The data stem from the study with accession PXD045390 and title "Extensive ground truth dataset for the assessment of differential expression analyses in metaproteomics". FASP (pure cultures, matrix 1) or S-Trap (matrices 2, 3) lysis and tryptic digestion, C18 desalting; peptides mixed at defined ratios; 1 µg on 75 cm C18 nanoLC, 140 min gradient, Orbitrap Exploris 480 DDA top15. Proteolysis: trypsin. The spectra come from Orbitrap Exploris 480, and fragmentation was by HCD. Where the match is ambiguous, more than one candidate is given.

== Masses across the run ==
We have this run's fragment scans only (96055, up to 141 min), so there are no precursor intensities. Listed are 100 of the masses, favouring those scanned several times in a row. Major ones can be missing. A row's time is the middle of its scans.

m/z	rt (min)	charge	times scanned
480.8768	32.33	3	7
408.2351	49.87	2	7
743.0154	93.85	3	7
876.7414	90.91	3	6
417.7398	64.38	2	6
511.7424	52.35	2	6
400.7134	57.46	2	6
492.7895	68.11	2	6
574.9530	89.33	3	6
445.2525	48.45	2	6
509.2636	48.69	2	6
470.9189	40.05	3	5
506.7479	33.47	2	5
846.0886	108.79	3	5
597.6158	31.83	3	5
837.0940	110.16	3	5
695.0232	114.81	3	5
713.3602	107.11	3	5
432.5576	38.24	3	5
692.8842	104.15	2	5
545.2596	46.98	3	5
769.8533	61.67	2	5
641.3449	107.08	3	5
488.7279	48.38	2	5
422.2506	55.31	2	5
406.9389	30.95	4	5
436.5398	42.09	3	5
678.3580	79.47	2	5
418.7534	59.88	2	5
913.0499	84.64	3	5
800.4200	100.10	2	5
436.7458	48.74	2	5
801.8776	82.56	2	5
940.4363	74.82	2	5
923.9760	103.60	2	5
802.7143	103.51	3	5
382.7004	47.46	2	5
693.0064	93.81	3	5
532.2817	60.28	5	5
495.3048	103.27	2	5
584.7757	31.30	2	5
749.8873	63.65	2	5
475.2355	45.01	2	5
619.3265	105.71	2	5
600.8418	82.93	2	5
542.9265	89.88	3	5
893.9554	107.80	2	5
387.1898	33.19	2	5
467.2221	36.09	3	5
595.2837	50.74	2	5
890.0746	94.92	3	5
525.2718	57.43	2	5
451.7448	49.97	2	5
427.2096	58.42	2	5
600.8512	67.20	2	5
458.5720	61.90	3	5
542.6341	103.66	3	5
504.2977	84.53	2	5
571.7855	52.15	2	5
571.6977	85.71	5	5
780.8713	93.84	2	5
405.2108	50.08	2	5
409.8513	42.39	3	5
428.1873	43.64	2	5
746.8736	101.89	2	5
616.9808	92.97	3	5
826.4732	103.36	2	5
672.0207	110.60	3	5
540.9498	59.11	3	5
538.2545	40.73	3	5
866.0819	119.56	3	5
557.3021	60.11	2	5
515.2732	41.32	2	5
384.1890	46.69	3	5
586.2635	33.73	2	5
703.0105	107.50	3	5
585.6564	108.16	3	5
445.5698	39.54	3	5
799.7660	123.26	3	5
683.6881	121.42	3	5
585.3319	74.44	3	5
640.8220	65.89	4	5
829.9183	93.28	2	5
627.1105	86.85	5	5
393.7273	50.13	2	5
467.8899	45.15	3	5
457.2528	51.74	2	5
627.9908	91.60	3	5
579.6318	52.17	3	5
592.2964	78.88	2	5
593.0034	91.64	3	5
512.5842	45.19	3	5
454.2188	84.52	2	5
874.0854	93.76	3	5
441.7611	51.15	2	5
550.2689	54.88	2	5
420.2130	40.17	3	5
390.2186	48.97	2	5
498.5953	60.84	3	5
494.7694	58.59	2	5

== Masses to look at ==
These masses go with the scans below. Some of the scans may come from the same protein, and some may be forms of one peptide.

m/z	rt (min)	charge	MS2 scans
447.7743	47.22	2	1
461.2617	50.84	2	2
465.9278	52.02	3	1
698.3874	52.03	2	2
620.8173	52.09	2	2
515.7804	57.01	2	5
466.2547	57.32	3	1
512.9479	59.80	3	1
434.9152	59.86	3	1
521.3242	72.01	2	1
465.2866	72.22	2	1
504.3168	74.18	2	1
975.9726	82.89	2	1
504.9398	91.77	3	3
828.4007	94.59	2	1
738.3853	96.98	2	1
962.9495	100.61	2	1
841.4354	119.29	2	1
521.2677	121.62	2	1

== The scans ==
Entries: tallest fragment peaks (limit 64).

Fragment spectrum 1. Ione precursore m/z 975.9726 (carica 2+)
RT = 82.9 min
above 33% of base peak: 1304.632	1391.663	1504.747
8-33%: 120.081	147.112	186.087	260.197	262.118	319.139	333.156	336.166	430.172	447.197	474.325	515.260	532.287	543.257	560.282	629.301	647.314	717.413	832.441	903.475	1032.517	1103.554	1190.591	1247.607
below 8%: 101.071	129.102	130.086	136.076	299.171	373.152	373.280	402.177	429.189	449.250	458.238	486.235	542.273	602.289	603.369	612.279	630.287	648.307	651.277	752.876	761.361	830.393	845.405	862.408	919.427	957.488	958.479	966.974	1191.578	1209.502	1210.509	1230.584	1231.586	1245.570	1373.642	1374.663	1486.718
Rank 1: GGFGQLSGGSAEADNETIIK, 99%
Fragment ions: 101.071 [imm. Q] | 120.081 [imm. F] | 129.102 [y1-H2O] | 130.086 [y1-NH3] | 147.112 [y1] | 186.087 [internal GQ] | 260.197 [y2] | 262.118 [b3] | 299.171 [internal GQL] | 319.139 [b4] | 333.156 [internal FGQ] | 373.280 [y3] | 429.189 [b5-H2O] | 430.172 [b5-NH3] | 447.197 [b5] | 474.325 [y4] | 532.287 [a6] | 542.273 [b6-H2O] | 543.257 [b6-NH3] | 560.282 [b6] | 603.369 [y5] | 629.301 [b7-H2O] | 630.287 [b7-NH3] | 647.314 [b7] | 717.413 [y6] | 752.876 [y15++] | 761.361 [b9] | 832.441 [y7] | 903.475 [y8] | 919.427 [b11] | 966.974 [prec-H2O++] | 1032.517 [y9] | 1103.554 [y10] | 1190.591 [y11] | 1230.584 [y12-NH3] | 1231.586 [y12-NH3 isotope] | 1247.607 [y12] | 1304.632 [y13] | 1373.642 [y14-H2O] | 1391.663 [y14] | 1504.747 [y15]

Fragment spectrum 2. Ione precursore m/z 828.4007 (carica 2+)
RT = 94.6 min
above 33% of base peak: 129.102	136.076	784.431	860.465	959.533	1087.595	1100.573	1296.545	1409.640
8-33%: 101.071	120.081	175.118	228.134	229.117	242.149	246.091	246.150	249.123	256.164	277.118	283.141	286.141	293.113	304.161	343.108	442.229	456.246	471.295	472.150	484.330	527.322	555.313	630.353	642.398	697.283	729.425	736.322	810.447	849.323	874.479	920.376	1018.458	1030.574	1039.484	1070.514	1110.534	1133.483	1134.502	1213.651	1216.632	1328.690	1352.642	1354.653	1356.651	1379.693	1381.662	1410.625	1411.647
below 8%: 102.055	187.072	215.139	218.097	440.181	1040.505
Rank 1: FEYEGAVMSGTPVIR, 90%
Fragment ions: 102.055 [imm. E] | 120.081 [imm. F] | 136.076 [imm. Y] | 175.118 [y1] | 228.134 [internal GAV] | 249.123 [a2] | 277.118 [b2] | 440.181 [b3] | 484.330 [y4] | 642.398 [y6] | 697.283 [b6] | 729.425 [y7] | 860.465 [y8] | 959.533 [y9] | 1030.574 [y10] | 1087.595 [y11] | 1216.632 [y12] | 1379.693 [y13]
Likely also present: GVVADLPEPAAPTVYR (2+), giving 256.164 [b3] | 442.229 [b5] | 555.313 [b6] | 874.479 [y8] | 1100.573 [y10] | 1213.651 [y11] | 1328.690 [y12]

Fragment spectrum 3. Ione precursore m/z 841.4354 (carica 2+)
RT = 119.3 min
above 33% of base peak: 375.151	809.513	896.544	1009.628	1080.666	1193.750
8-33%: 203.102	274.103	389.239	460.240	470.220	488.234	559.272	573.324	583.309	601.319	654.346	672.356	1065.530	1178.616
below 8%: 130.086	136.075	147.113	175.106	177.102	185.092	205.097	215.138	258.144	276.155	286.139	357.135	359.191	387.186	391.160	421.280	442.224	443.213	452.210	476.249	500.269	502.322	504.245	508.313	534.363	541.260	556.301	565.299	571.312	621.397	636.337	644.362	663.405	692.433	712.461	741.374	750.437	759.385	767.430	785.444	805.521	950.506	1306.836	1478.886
Rank 1: GFEGILN(deam)GTSNFVLGR, 45%
Fragment ions: 177.102 [a2] | 205.097 [b2] | 391.160 [b4] | 476.249 [a5] | 504.245 [b5] | 950.506 [y9] | 1065.530 [y10] | 1178.616 [y11]

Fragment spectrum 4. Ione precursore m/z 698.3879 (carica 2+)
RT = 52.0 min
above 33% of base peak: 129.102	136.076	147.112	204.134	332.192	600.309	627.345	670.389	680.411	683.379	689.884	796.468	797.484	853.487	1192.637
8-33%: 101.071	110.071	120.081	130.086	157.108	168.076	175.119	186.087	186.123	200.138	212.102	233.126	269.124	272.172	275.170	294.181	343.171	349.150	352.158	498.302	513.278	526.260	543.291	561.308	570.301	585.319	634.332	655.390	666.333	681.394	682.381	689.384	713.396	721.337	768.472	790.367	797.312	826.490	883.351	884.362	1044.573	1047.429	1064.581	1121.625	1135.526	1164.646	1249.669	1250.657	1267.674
Rank 1: RGEAVGLLGPNGAGK, 99%
Fragment ions: 129.102 [y1-H2O] | 130.086 [y1-NH3] | 147.112 [y1] | 186.087 [internal GAG] | 186.123 [y2-H2O] | 204.134 [y2] | 212.102 [internal PN] | 269.124 [internal GPN] | 275.170 [y3] | 332.192 [y4] | 343.171 [b3] | 513.278 [b5] | 526.260 [y6-NH3] | 543.291 [y6] | 561.308 [b12++] | 570.301 [b6] | 600.309 [y7] | 655.390 [a7] | 683.379 [b7] | 689.384 [prec-H2O++] | 689.884 [prec-NH3++] | 713.396 [y8] | 768.472 [a8] | 796.468 [b8] | 826.490 [y9] | 853.487 [b9] | 1064.581 [b11] | 1121.625 [b12] | 1164.646 [y13-H2O] | 1192.637 [b13] | 1249.669 [b14]

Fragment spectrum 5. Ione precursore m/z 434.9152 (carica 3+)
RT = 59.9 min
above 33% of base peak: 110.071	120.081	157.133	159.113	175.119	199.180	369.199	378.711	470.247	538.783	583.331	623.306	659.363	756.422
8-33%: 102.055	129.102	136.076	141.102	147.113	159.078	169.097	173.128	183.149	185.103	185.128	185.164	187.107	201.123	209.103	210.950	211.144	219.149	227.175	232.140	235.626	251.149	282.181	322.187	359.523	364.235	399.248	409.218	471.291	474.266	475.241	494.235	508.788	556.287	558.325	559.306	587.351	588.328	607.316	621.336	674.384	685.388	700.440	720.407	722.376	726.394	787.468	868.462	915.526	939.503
Rank 1: IIHAGEVLTHGR, 99%
Fragment ions: 102.055 [imm. E] | 110.071 [imm. H] | 175.119 [y1] | 185.103 [y3++] | 199.180 [a2] | 227.175 [b2] | 232.140 [y2] | 235.626 [y4++] | 322.187 [internal IHA] | 359.523 [y10+++] | 364.235 [b3] | 369.199 [y3] | 409.218 [internal LTHG] | 470.247 [y4] | 538.783 [y10++] | 583.331 [y5] | 621.336 [b6] | 720.407 [b7] | 868.462 [y8] | 939.503 [y9]

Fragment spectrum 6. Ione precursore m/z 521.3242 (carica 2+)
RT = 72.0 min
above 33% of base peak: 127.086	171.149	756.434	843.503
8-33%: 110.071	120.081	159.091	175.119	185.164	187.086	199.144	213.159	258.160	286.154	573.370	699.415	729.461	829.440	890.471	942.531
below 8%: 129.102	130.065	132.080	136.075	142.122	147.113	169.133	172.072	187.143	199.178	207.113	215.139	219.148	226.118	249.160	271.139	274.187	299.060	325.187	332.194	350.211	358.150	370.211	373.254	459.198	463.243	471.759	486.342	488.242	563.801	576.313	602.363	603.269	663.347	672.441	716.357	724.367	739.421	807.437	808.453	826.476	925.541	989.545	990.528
Rank 1: VVNGVSLVVR, 99%
Fragment ions: 171.149 [a2] | 175.119 [y1] | 199.144 [b2] | 271.139 [internal VNG] | 274.187 [y2] | 370.211 [b4] | 373.254 [y3] | 486.342 [y4] | 573.370 [y5] | 672.441 [y6] | 729.461 [y7] | 826.476 [y8-NH3] | 843.503 [y8] | 925.541 [y9-NH3]

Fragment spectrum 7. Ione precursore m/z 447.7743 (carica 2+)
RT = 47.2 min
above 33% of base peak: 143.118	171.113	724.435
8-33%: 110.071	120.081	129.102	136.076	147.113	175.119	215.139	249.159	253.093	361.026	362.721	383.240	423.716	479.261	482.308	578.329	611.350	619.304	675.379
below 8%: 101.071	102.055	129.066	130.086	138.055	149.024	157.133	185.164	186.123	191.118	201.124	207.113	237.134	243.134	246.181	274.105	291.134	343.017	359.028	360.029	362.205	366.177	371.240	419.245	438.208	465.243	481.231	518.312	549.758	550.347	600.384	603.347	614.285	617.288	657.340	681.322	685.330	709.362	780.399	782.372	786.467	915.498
Rank 1: AVLEVHVK, 99%
Fragment ions: 102.055 [imm. E] | 110.071 [imm. H] | 129.102 [y1-H2O] | 130.086 [y1-NH3] | 143.118 [a2] | 147.113 [y1] | 171.113 [b2] | 215.139 [internal LE-CO] | 237.134 [internal VH] | 243.134 [internal LE] | 246.181 [y2] | 362.721 [y6++] | 366.177 [internal EVH] | 383.240 [y3] | 465.243 [internal EVHV] | 479.261 [internal LEVH] | 482.308 [y4] | 611.350 [y5] | 724.435 [y6]
Likely also present: VEQAEWTKPVR (3+), giving 175.119 [y1] | 371.240 [y3] | 600.384 [y5] | 786.467 [y6] | 915.498 [y7]

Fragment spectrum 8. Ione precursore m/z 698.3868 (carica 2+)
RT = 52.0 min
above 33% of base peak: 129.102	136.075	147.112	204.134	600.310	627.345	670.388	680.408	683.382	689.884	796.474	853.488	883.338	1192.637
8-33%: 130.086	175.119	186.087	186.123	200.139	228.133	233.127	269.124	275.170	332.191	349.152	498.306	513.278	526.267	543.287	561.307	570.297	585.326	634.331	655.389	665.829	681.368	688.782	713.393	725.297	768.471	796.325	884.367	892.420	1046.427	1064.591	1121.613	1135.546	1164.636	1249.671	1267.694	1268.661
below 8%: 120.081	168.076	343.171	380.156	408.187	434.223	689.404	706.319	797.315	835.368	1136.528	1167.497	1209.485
The same precursor as scan 4 and at about the same time. Recurring here: that scan's b14, y1, y2, y3, y4, y6, y7 and y8.
Rank 1: RGEAVGLLGPNGAGK, 99%
Fragment ions: 129.102 [y1-H2O] | 130.086 [y1-NH3] | 147.112 [y1] | 186.087 [internal GAG] | 186.123 [y2-H2O] | 204.134 [y2] | 228.133 [internal AVG] | 269.124 [internal GPN] | 275.170 [y3] | 332.191 [y4] | 343.171 [b3] | 513.278 [b5] | 526.267 [y6-NH3] | 543.287 [y6] | 561.307 [b12++] | 570.297 [b6] | 600.310 [y7] | 655.389 [a7] | 683.382 [b7] | 689.884 [prec-NH3++] | 713.393 [y8] | 768.471 [a8] | 796.474 [b8] | 853.488 [b9] | 1064.591 [b11] | 1121.613 [b12] | 1164.636 [y13-H2O] | 1192.637 [b13] | 1249.671 [b14]

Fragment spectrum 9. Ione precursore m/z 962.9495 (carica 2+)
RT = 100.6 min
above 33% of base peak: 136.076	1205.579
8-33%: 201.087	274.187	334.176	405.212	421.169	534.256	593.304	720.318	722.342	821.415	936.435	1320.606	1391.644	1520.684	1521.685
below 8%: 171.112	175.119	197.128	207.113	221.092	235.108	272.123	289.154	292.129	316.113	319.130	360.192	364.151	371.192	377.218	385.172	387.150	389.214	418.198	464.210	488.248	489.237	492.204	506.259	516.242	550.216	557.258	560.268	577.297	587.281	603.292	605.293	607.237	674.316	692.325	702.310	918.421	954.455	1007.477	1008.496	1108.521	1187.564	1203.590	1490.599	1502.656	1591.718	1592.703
Rank 1: LGYAEADPTADVEGFDVR, 99%
Fragment ions: 136.076 [imm. Y] | 171.112 [b2] | 175.119 [y1] | 201.087 [internal AE] | 207.113 [internal YA-CO] | 221.092 [internal GY] | 235.108 [internal YA] | 272.123 [internal AEA] | 274.187 [y2] | 292.129 [internal GYA] | 316.113 [internal EAD] | 334.176 [b3] | 364.151 [internal YAE] | 377.218 [a4] | 385.172 [internal ADPT] | 387.150 [internal AEAD] | 389.214 [y3] | 405.212 [b4] | 421.169 [internal GYAE] | 506.259 [a5] | 516.242 [b5-H2O] | 534.256 [b5] | 577.297 [a6] | 587.281 [b6-H2O] | 593.304 [y5] | 603.292 [y11++] | 605.293 [b6] | 692.325 [a7] | 702.310 [b7-H2O] | 720.318 [b7] | 722.342 [y6] | 821.415 [y7] | 918.421 [b9] | 936.435 [y8] | 1007.477 [y9] | 1108.521 [y10] | 1187.564 [y11-H2O] | 1205.579 [y11] | 1320.606 [y12] | 1391.644 [y13] | 1520.684 [y14] | 1521.685 [y14 isotope] | 1591.718 [y15]

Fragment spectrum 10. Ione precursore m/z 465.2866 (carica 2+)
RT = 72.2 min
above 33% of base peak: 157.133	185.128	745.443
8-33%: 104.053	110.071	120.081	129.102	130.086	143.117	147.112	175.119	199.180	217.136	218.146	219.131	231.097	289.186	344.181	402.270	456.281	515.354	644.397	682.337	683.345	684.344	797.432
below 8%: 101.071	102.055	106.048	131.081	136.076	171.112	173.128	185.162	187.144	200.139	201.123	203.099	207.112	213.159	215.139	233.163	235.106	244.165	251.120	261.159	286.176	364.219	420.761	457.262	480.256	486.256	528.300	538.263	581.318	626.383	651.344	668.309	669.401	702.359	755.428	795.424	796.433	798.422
Rank 1: ALTELIAAK, 99%
Fragment ions: 102.055 [imm. E] | 129.102 [y1-H2O] | 130.086 [y1-NH3] | 147.112 [y1] | 157.133 [a2] | 185.128 [b2] | 187.144 [internal LT-CO] | 200.139 [y2-H2O] | 201.123 [y2-NH3] | 215.139 [internal LT] | 218.146 [y2] | 231.097 [internal TE] | 286.176 [b3] | 289.186 [y3] | 344.181 [internal LTE] | 364.219 [y7-H2O++] | 402.270 [y4] | 420.761 [y8-H2O++] | 456.281 [prec-H2O++] | 457.262 [internal LTEL] | 515.354 [y5] | 528.300 [b5] | 626.383 [y6-H2O] | 644.397 [y6] | 745.443 [y7]

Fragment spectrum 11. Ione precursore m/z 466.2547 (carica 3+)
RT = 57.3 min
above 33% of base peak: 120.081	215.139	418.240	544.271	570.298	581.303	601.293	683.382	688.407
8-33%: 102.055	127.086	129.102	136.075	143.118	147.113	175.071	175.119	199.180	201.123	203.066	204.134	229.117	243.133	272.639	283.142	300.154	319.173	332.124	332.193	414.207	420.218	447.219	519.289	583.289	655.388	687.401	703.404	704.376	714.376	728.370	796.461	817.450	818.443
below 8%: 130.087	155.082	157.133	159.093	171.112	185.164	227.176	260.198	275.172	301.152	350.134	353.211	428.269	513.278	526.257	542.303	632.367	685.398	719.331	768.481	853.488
Compared with scan 4, the neutral mass is about 0.98 Da heavier. Recurring here: that scan's b6, b7, b8, b9, y1, y2, y3 and y4. Shifted by that mass: that scan's y6 to 544.271, y7 to 601.293, y8 to 714.376.
Rank 1: RGEAVGLLGPN(deam)GAGK, 99%
Fragment ions: 102.055 [imm. E] | 127.086 [internal GP-CO] | 129.102 [y1-H2O] | 130.087 [y1-NH3] | 143.118 [internal AV-CO] | 147.113 [y1] | 155.082 [internal GP] | 171.112 [internal AV] | 199.180 [internal LL-CO] | 204.134 [y2] | 227.176 [internal LL] | 272.639 [y6++] | 275.172 [y3] | 300.154 [internal EAV] | 301.152 [y7++] | 332.193 [y4] | 414.207 [b4] | 418.240 [b9-H2O++] | 447.219 [y5] | 513.278 [b5] | 519.289 [y12-NH3++] | 542.303 [a6] | 544.271 [y6] | 570.298 [b6] | 601.293 [y7] | 655.388 [a7] | 683.382 [b7] | 714.376 [y8] | 796.461 [b8] | 853.488 [b9]

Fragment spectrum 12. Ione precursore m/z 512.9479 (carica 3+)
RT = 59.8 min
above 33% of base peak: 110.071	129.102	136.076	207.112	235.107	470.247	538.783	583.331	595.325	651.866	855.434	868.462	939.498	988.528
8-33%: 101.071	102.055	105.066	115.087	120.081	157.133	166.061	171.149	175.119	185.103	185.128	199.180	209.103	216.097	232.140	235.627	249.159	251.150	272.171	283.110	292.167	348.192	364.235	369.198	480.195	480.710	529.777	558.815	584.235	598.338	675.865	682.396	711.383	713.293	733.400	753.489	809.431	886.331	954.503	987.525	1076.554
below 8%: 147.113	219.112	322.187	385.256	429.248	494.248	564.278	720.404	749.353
Against scan 5, this peptide measures about 234.10 Da heavier. Shared peaks include scan 5's y3, y3++, y4, y4++, y5, y8, y9 and y10++. Moved by the same mass: that scan's b3 to 598.338 (b5 here), b6 to 855.434 (b8 here), b7 to 954.503 (b9 here).
Rank 1: AYIIHAGEVLTHGR, 99%
Fragment ions: 102.055 [imm. E] | 110.071 [imm. H] | 136.076 [imm. Y] | 175.119 [y1] | 185.103 [y3++] | 207.112 [a2] | 209.103 [internal HA] | 232.140 [y2] | 235.107 [b2] | 235.627 [y4++] | 251.150 [internal IH] | 292.167 [y5++] | 322.187 [internal IHA] | 348.192 [b3] | 364.235 [internal IIH] | 369.198 [y3] | 470.247 [y4] | 529.777 [y10-H2O++] | 538.783 [y10++] | 583.331 [y5] | 595.325 [y11++] | 598.338 [b5] | 651.866 [y12++] | 682.396 [y6] | 733.400 [y13++] | 855.434 [b8] | 868.462 [y8] | 939.498 [y9] | 954.503 [b9] | 1076.554 [y10]

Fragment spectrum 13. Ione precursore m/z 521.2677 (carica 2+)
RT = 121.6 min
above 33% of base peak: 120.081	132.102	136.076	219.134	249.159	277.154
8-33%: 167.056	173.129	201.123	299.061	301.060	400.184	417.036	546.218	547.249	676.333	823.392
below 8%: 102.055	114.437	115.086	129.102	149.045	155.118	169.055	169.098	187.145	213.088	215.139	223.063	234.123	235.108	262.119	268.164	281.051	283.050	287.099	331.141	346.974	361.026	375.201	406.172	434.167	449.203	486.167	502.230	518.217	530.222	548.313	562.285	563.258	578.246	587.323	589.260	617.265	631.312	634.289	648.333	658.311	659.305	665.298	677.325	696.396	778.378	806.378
Rank 1: LYLGDNFSL, 99%
Fragment ions: 120.081 [imm. F] | 132.102 [y1] | 136.076 [imm. Y] | 201.123 [y2-H2O] | 219.134 [y2] | 234.123 [internal NF-CO] | 235.108 [internal FS] | 249.159 [a2] | 262.119 [internal NF] | 277.154 [b2] | 287.099 [internal GDN] | 400.184 [internal LGDN] | 434.167 [internal GDNF] | 449.203 [internal YLGD] | 562.285 [b5] | 578.246 [y5-NH3] | 634.289 [y6-H2O] | 648.333 [a6] | 658.311 [b6-H2O] | 659.305 [b6-NH3] | 676.333 [b6] | 806.378 [b7-NH3] | 823.392 [b7]

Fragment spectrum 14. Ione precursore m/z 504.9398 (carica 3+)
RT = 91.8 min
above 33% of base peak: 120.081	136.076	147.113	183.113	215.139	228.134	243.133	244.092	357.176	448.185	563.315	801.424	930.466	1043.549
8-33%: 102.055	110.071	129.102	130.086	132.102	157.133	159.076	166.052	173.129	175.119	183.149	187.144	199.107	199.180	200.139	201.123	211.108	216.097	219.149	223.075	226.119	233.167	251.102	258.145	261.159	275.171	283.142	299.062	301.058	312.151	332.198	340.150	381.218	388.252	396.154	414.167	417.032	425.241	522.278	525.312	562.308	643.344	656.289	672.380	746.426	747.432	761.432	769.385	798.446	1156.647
Rank 1: LNELLEEFHIQK, 99%
Fragment ions: 102.055 [imm. E] | 110.071 [imm. H] | 120.081 [imm. F] | 129.102 [y1-H2O] | 130.086 [y1-NH3] | 147.113 [y1] | 200.139 [a2] | 211.108 [b2-NH3] | 228.134 [b2] | 258.145 [y2-NH3] | 275.171 [y2] | 340.150 [b3-NH3] | 357.176 [b3] | 388.252 [y3] | 522.278 [y8++] | 525.312 [y4] | 643.344 [y10++] | 672.380 [y5] | 801.424 [y6] | 930.466 [y7] | 1043.549 [y8]

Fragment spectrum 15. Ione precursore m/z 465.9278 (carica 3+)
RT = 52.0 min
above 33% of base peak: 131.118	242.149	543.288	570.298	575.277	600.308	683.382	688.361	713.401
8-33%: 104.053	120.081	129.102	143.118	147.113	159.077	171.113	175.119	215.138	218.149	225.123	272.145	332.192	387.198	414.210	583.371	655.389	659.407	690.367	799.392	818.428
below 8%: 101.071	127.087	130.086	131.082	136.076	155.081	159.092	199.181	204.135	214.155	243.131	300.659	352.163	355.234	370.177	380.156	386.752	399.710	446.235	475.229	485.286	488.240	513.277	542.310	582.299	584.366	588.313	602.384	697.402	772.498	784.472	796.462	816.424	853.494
Same neutral mass as scan 4, at another charge and at about the same time. Recurring here: scan 4's b8, b9, y1, y2, y4, y6, y7 and y8.
Rank 1: RGEAVGLLGPNGAGK, 99%
Fragment ions: 129.102 [y1-H2O] | 130.086 [y1-NH3] | 147.113 [y1] | 204.135 [y2] | 272.145 [y6++] | 300.659 [y7++] | 332.192 [y4] | 414.210 [b4] | 446.235 [y5] | 485.286 [a5] | 513.277 [b5] | 543.288 [y6] | 570.298 [b6] | 588.313 [b13-NH3++] | 600.308 [y7] | 655.389 [a7] | 683.382 [b7] | 713.401 [y8] | 796.462 [b8] | 853.494 [b9]

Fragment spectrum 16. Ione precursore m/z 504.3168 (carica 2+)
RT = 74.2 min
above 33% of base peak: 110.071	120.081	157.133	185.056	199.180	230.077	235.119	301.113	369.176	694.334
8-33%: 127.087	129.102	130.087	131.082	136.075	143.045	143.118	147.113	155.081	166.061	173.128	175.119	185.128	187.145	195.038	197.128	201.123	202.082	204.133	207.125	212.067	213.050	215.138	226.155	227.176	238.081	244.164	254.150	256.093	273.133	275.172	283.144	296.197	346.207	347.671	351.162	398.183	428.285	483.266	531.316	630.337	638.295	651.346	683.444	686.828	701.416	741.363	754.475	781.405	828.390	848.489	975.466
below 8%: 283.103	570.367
Rank 1: GPVAIAAPALK, 90%
Fragment ions: 127.087 [a2] | 129.102 [y1-H2O] | 130.087 [y1-NH3] | 147.113 [y1] | 155.081 [b2] | 226.155 [a3] | 254.150 [b3] | 428.285 [y4] | 683.444 [y7] | 754.475 [y8]
Likely also present: DNAILIPHYFSGNSHAAGK (4+), giving 204.133 [y2] | 230.077 [b2] | 275.172 [y3] | 301.113 [b3] | 346.207 [y4] | 483.266 [y5] | 741.363 [y8] | 828.390 [y9] | 975.466 [y10]

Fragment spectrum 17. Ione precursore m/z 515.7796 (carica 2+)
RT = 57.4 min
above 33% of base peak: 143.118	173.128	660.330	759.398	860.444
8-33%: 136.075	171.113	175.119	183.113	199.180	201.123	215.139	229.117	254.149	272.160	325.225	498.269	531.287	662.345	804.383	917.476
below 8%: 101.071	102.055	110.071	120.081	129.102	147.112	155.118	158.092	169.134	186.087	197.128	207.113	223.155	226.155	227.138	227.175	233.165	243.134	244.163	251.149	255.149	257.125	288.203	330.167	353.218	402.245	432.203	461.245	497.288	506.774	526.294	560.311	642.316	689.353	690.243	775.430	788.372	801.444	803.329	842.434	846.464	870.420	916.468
Rank 1: GLTVEENIR, 99%
Fragment ions: 102.055 [imm. E] | 143.118 [a2] | 158.092 [y1-NH3] | 171.113 [b2] | 173.128 [internal TV-CO] | 175.119 [y1] | 183.113 [internal TV-H2O] | 197.128 [internal LT-H2O] | 201.123 [internal TV] | 215.139 [internal LT] | 229.117 [internal VE] | 244.163 [a3] | 254.149 [b3-H2O] | 272.160 [b3] | 288.203 [y2] | 330.167 [internal TVE] | 353.218 [b4-H2O] | 402.245 [y3] | 506.774 [prec-H2O++] | 531.287 [y4] | 642.316 [y5-H2O] | 660.330 [y5] | 759.398 [y6] | 842.434 [y7-H2O] | 860.444 [y7]
Likely also present: LLDEVNATR (2+), giving 227.175 [b2] | 461.245 [y4] | 560.311 [y5] | 689.353 [y6] | 804.383 [y7]

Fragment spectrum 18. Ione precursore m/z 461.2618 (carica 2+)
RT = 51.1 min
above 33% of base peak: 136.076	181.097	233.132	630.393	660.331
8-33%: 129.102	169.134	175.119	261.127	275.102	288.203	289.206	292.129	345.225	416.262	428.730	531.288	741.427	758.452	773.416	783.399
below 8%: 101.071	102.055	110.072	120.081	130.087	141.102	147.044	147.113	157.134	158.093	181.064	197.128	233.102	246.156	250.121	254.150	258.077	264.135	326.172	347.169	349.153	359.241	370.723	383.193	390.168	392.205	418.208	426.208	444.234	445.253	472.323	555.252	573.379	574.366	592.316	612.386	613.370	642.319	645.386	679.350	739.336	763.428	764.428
Rank 1: YQGTLIAR, 99%
Fragment ions: 101.071 [imm. Q] | 136.076 [imm. Y] | 158.093 [y1-NH3] | 175.119 [y1] | 246.156 [y2] | 264.135 [a2] | 275.102 [b2-NH3] | 292.129 [b2] | 349.153 [b3] | 359.241 [y3] | 370.723 [y7-H2O++] | 472.323 [y4] | 612.386 [y6-H2O] | 613.370 [y6-NH3] | 630.393 [y6] | 741.427 [y7-NH3] | 758.452 [y7]
Likely also present: M(ox)LEDAGLR (2+), giving 261.127 [b2] | 288.203 [y2] | 345.225 [y3] | 390.168 [b3] | 416.262 [y4] | 531.288 [y5] | 660.331 [y6] | 773.416 [y7]

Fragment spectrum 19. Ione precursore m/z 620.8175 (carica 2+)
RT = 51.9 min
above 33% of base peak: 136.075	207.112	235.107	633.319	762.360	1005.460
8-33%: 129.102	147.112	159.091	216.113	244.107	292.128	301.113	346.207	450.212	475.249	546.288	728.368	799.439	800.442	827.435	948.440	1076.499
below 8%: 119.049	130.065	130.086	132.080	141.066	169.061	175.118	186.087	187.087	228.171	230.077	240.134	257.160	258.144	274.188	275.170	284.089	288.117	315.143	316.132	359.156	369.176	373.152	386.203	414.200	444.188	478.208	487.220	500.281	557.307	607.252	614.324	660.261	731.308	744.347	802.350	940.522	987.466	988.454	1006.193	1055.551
Rank 1: ANDIVNNPEVR, 90%
Fragment ions: 169.061 [b2-NH3] | 175.118 [y1] | 186.087 [b2] | 257.160 [y2-NH3] | 274.188 [y2] | 284.089 [b3-NH3] | 301.113 [b3] | 386.203 [y3-NH3] | 414.200 [b4] | 500.281 [y4] | 614.324 [y5] | 728.368 [y6] | 827.435 [y7] | 940.522 [y8] | 1055.551 [y9]
Likely also present: YAGWESAEAQK (2+), giving 147.112 [y1] | 235.107 [b2] | 275.170 [y2] | 292.128 [b3] | 346.207 [y3] | 475.249 [y4] | 478.208 [b4] | 546.288 [y5] | 607.252 [b5] | 633.319 [y6] | 762.360 [y7] | 948.440 [y8] | 1005.460 [y9] | 1076.499 [y10]

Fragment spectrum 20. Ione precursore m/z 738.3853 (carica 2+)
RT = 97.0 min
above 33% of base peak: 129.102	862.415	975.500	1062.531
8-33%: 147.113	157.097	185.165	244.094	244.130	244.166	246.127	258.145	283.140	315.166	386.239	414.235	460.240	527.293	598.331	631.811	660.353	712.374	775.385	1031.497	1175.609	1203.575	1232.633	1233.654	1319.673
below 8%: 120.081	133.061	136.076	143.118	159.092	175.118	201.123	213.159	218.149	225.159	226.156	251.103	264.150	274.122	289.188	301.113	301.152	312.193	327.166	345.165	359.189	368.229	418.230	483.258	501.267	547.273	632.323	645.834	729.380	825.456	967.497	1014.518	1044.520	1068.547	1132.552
Rank 1: GVSGLSLSDIEEAAK, 99%
Fragment ions: 129.102 [a2] | 147.113 [y1] | 157.097 [b2] | 201.123 [y2-NH3] | 218.149 [y2] | 244.130 [b3] | 258.145 [internal SGL] | 283.140 [b4-H2O] | 289.188 [y3] | 301.152 [b4] | 386.239 [a5] | 414.235 [b5] | 418.230 [y4] | 483.258 [b6-H2O] | 501.267 [b6] | 547.273 [y5] | 660.353 [y6] | 729.380 [prec-H2O++] | 775.385 [y7] | 862.415 [y8] | 975.500 [y9] | 1044.520 [y10-H2O] | 1062.531 [y10] | 1175.609 [y11] | 1232.633 [y12] | 1319.673 [y13]

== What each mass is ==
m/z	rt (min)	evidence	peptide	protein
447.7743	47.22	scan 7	AVLEVHVK	ABC transporter ATP-binding component (Q1MM90)
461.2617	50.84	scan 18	YQGTLIAR	ABC transporter ATP-binding component (Q1MM90)
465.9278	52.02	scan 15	RGEAVGLLGPNGAGK	ABC transporter ATP-binding component (Q1MM90)
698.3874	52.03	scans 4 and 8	RGEAVGLLGPNGAGK	ABC transporter ATP-binding component (Q1MM90)
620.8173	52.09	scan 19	ANDIVNNPEVR	ABC transporter ATP-binding component (Q1MM90)
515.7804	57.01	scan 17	GLTVEENIR	ABC transporter ATP-binding component (Q1MM90)
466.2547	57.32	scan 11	RGEAVGLLGPN(deam)GAGK	ABC transporter ATP-binding component (Q1MM90)
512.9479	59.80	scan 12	AYIIHAGEVLTHGR	ABC transporter ATP-binding component (Q1MM90)
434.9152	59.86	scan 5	IIHAGEVLTHGR	ABC transporter ATP-binding component (Q1MM90)
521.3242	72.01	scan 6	VVNGVSLVVR	ABC transporter ATP-binding component (Q1MM90)
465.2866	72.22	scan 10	ALTELIAAK	hom2
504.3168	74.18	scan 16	GPVAIAAPALK	hom2
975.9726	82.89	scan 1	GGFGQLSGGSAEADNETIIK	hom2
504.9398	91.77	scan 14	LNELLEEFHIQK	ABC transporter ATP-binding component (Q1MM90)
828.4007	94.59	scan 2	FEYEGAVMSGTPVIR	hom2
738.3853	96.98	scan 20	GVSGLSLSDIEEAAK	hom2
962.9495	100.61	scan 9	LGYAEADPTADVEGFDVR	hom2
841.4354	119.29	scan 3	GFEGILN(deam)GTSNFVLGR (only a guess)	hom2, if the peptide is right
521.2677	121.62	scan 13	LYLGDNFSL	ABC transporter ATP-binding component (Q1MM90)

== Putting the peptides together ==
- Scans 1, 2, 9, 10, 16 and 20: 6 peptides of Homoserine dehydrogenase (hom2, Q1M9E6, Rhizobium johnstonii). These scans cover residues 17-25, 69-88, 129-139, 149-163, 208-225 and 249-263 of its 353 residues. Scan 3 may belong here too.
- Scans 4, 5, 6, 7, 8, 11, 12, 13, 14, 15, 17, 18 and 19: 10 peptides of ABC transporter ATP-binding component (RL0421, Q1MM90, Rhizobium johnstonii). These scans cover residues 26-33, 44-68, 118-134, 143-154, 232-256 and 258-266 of its 266 residues.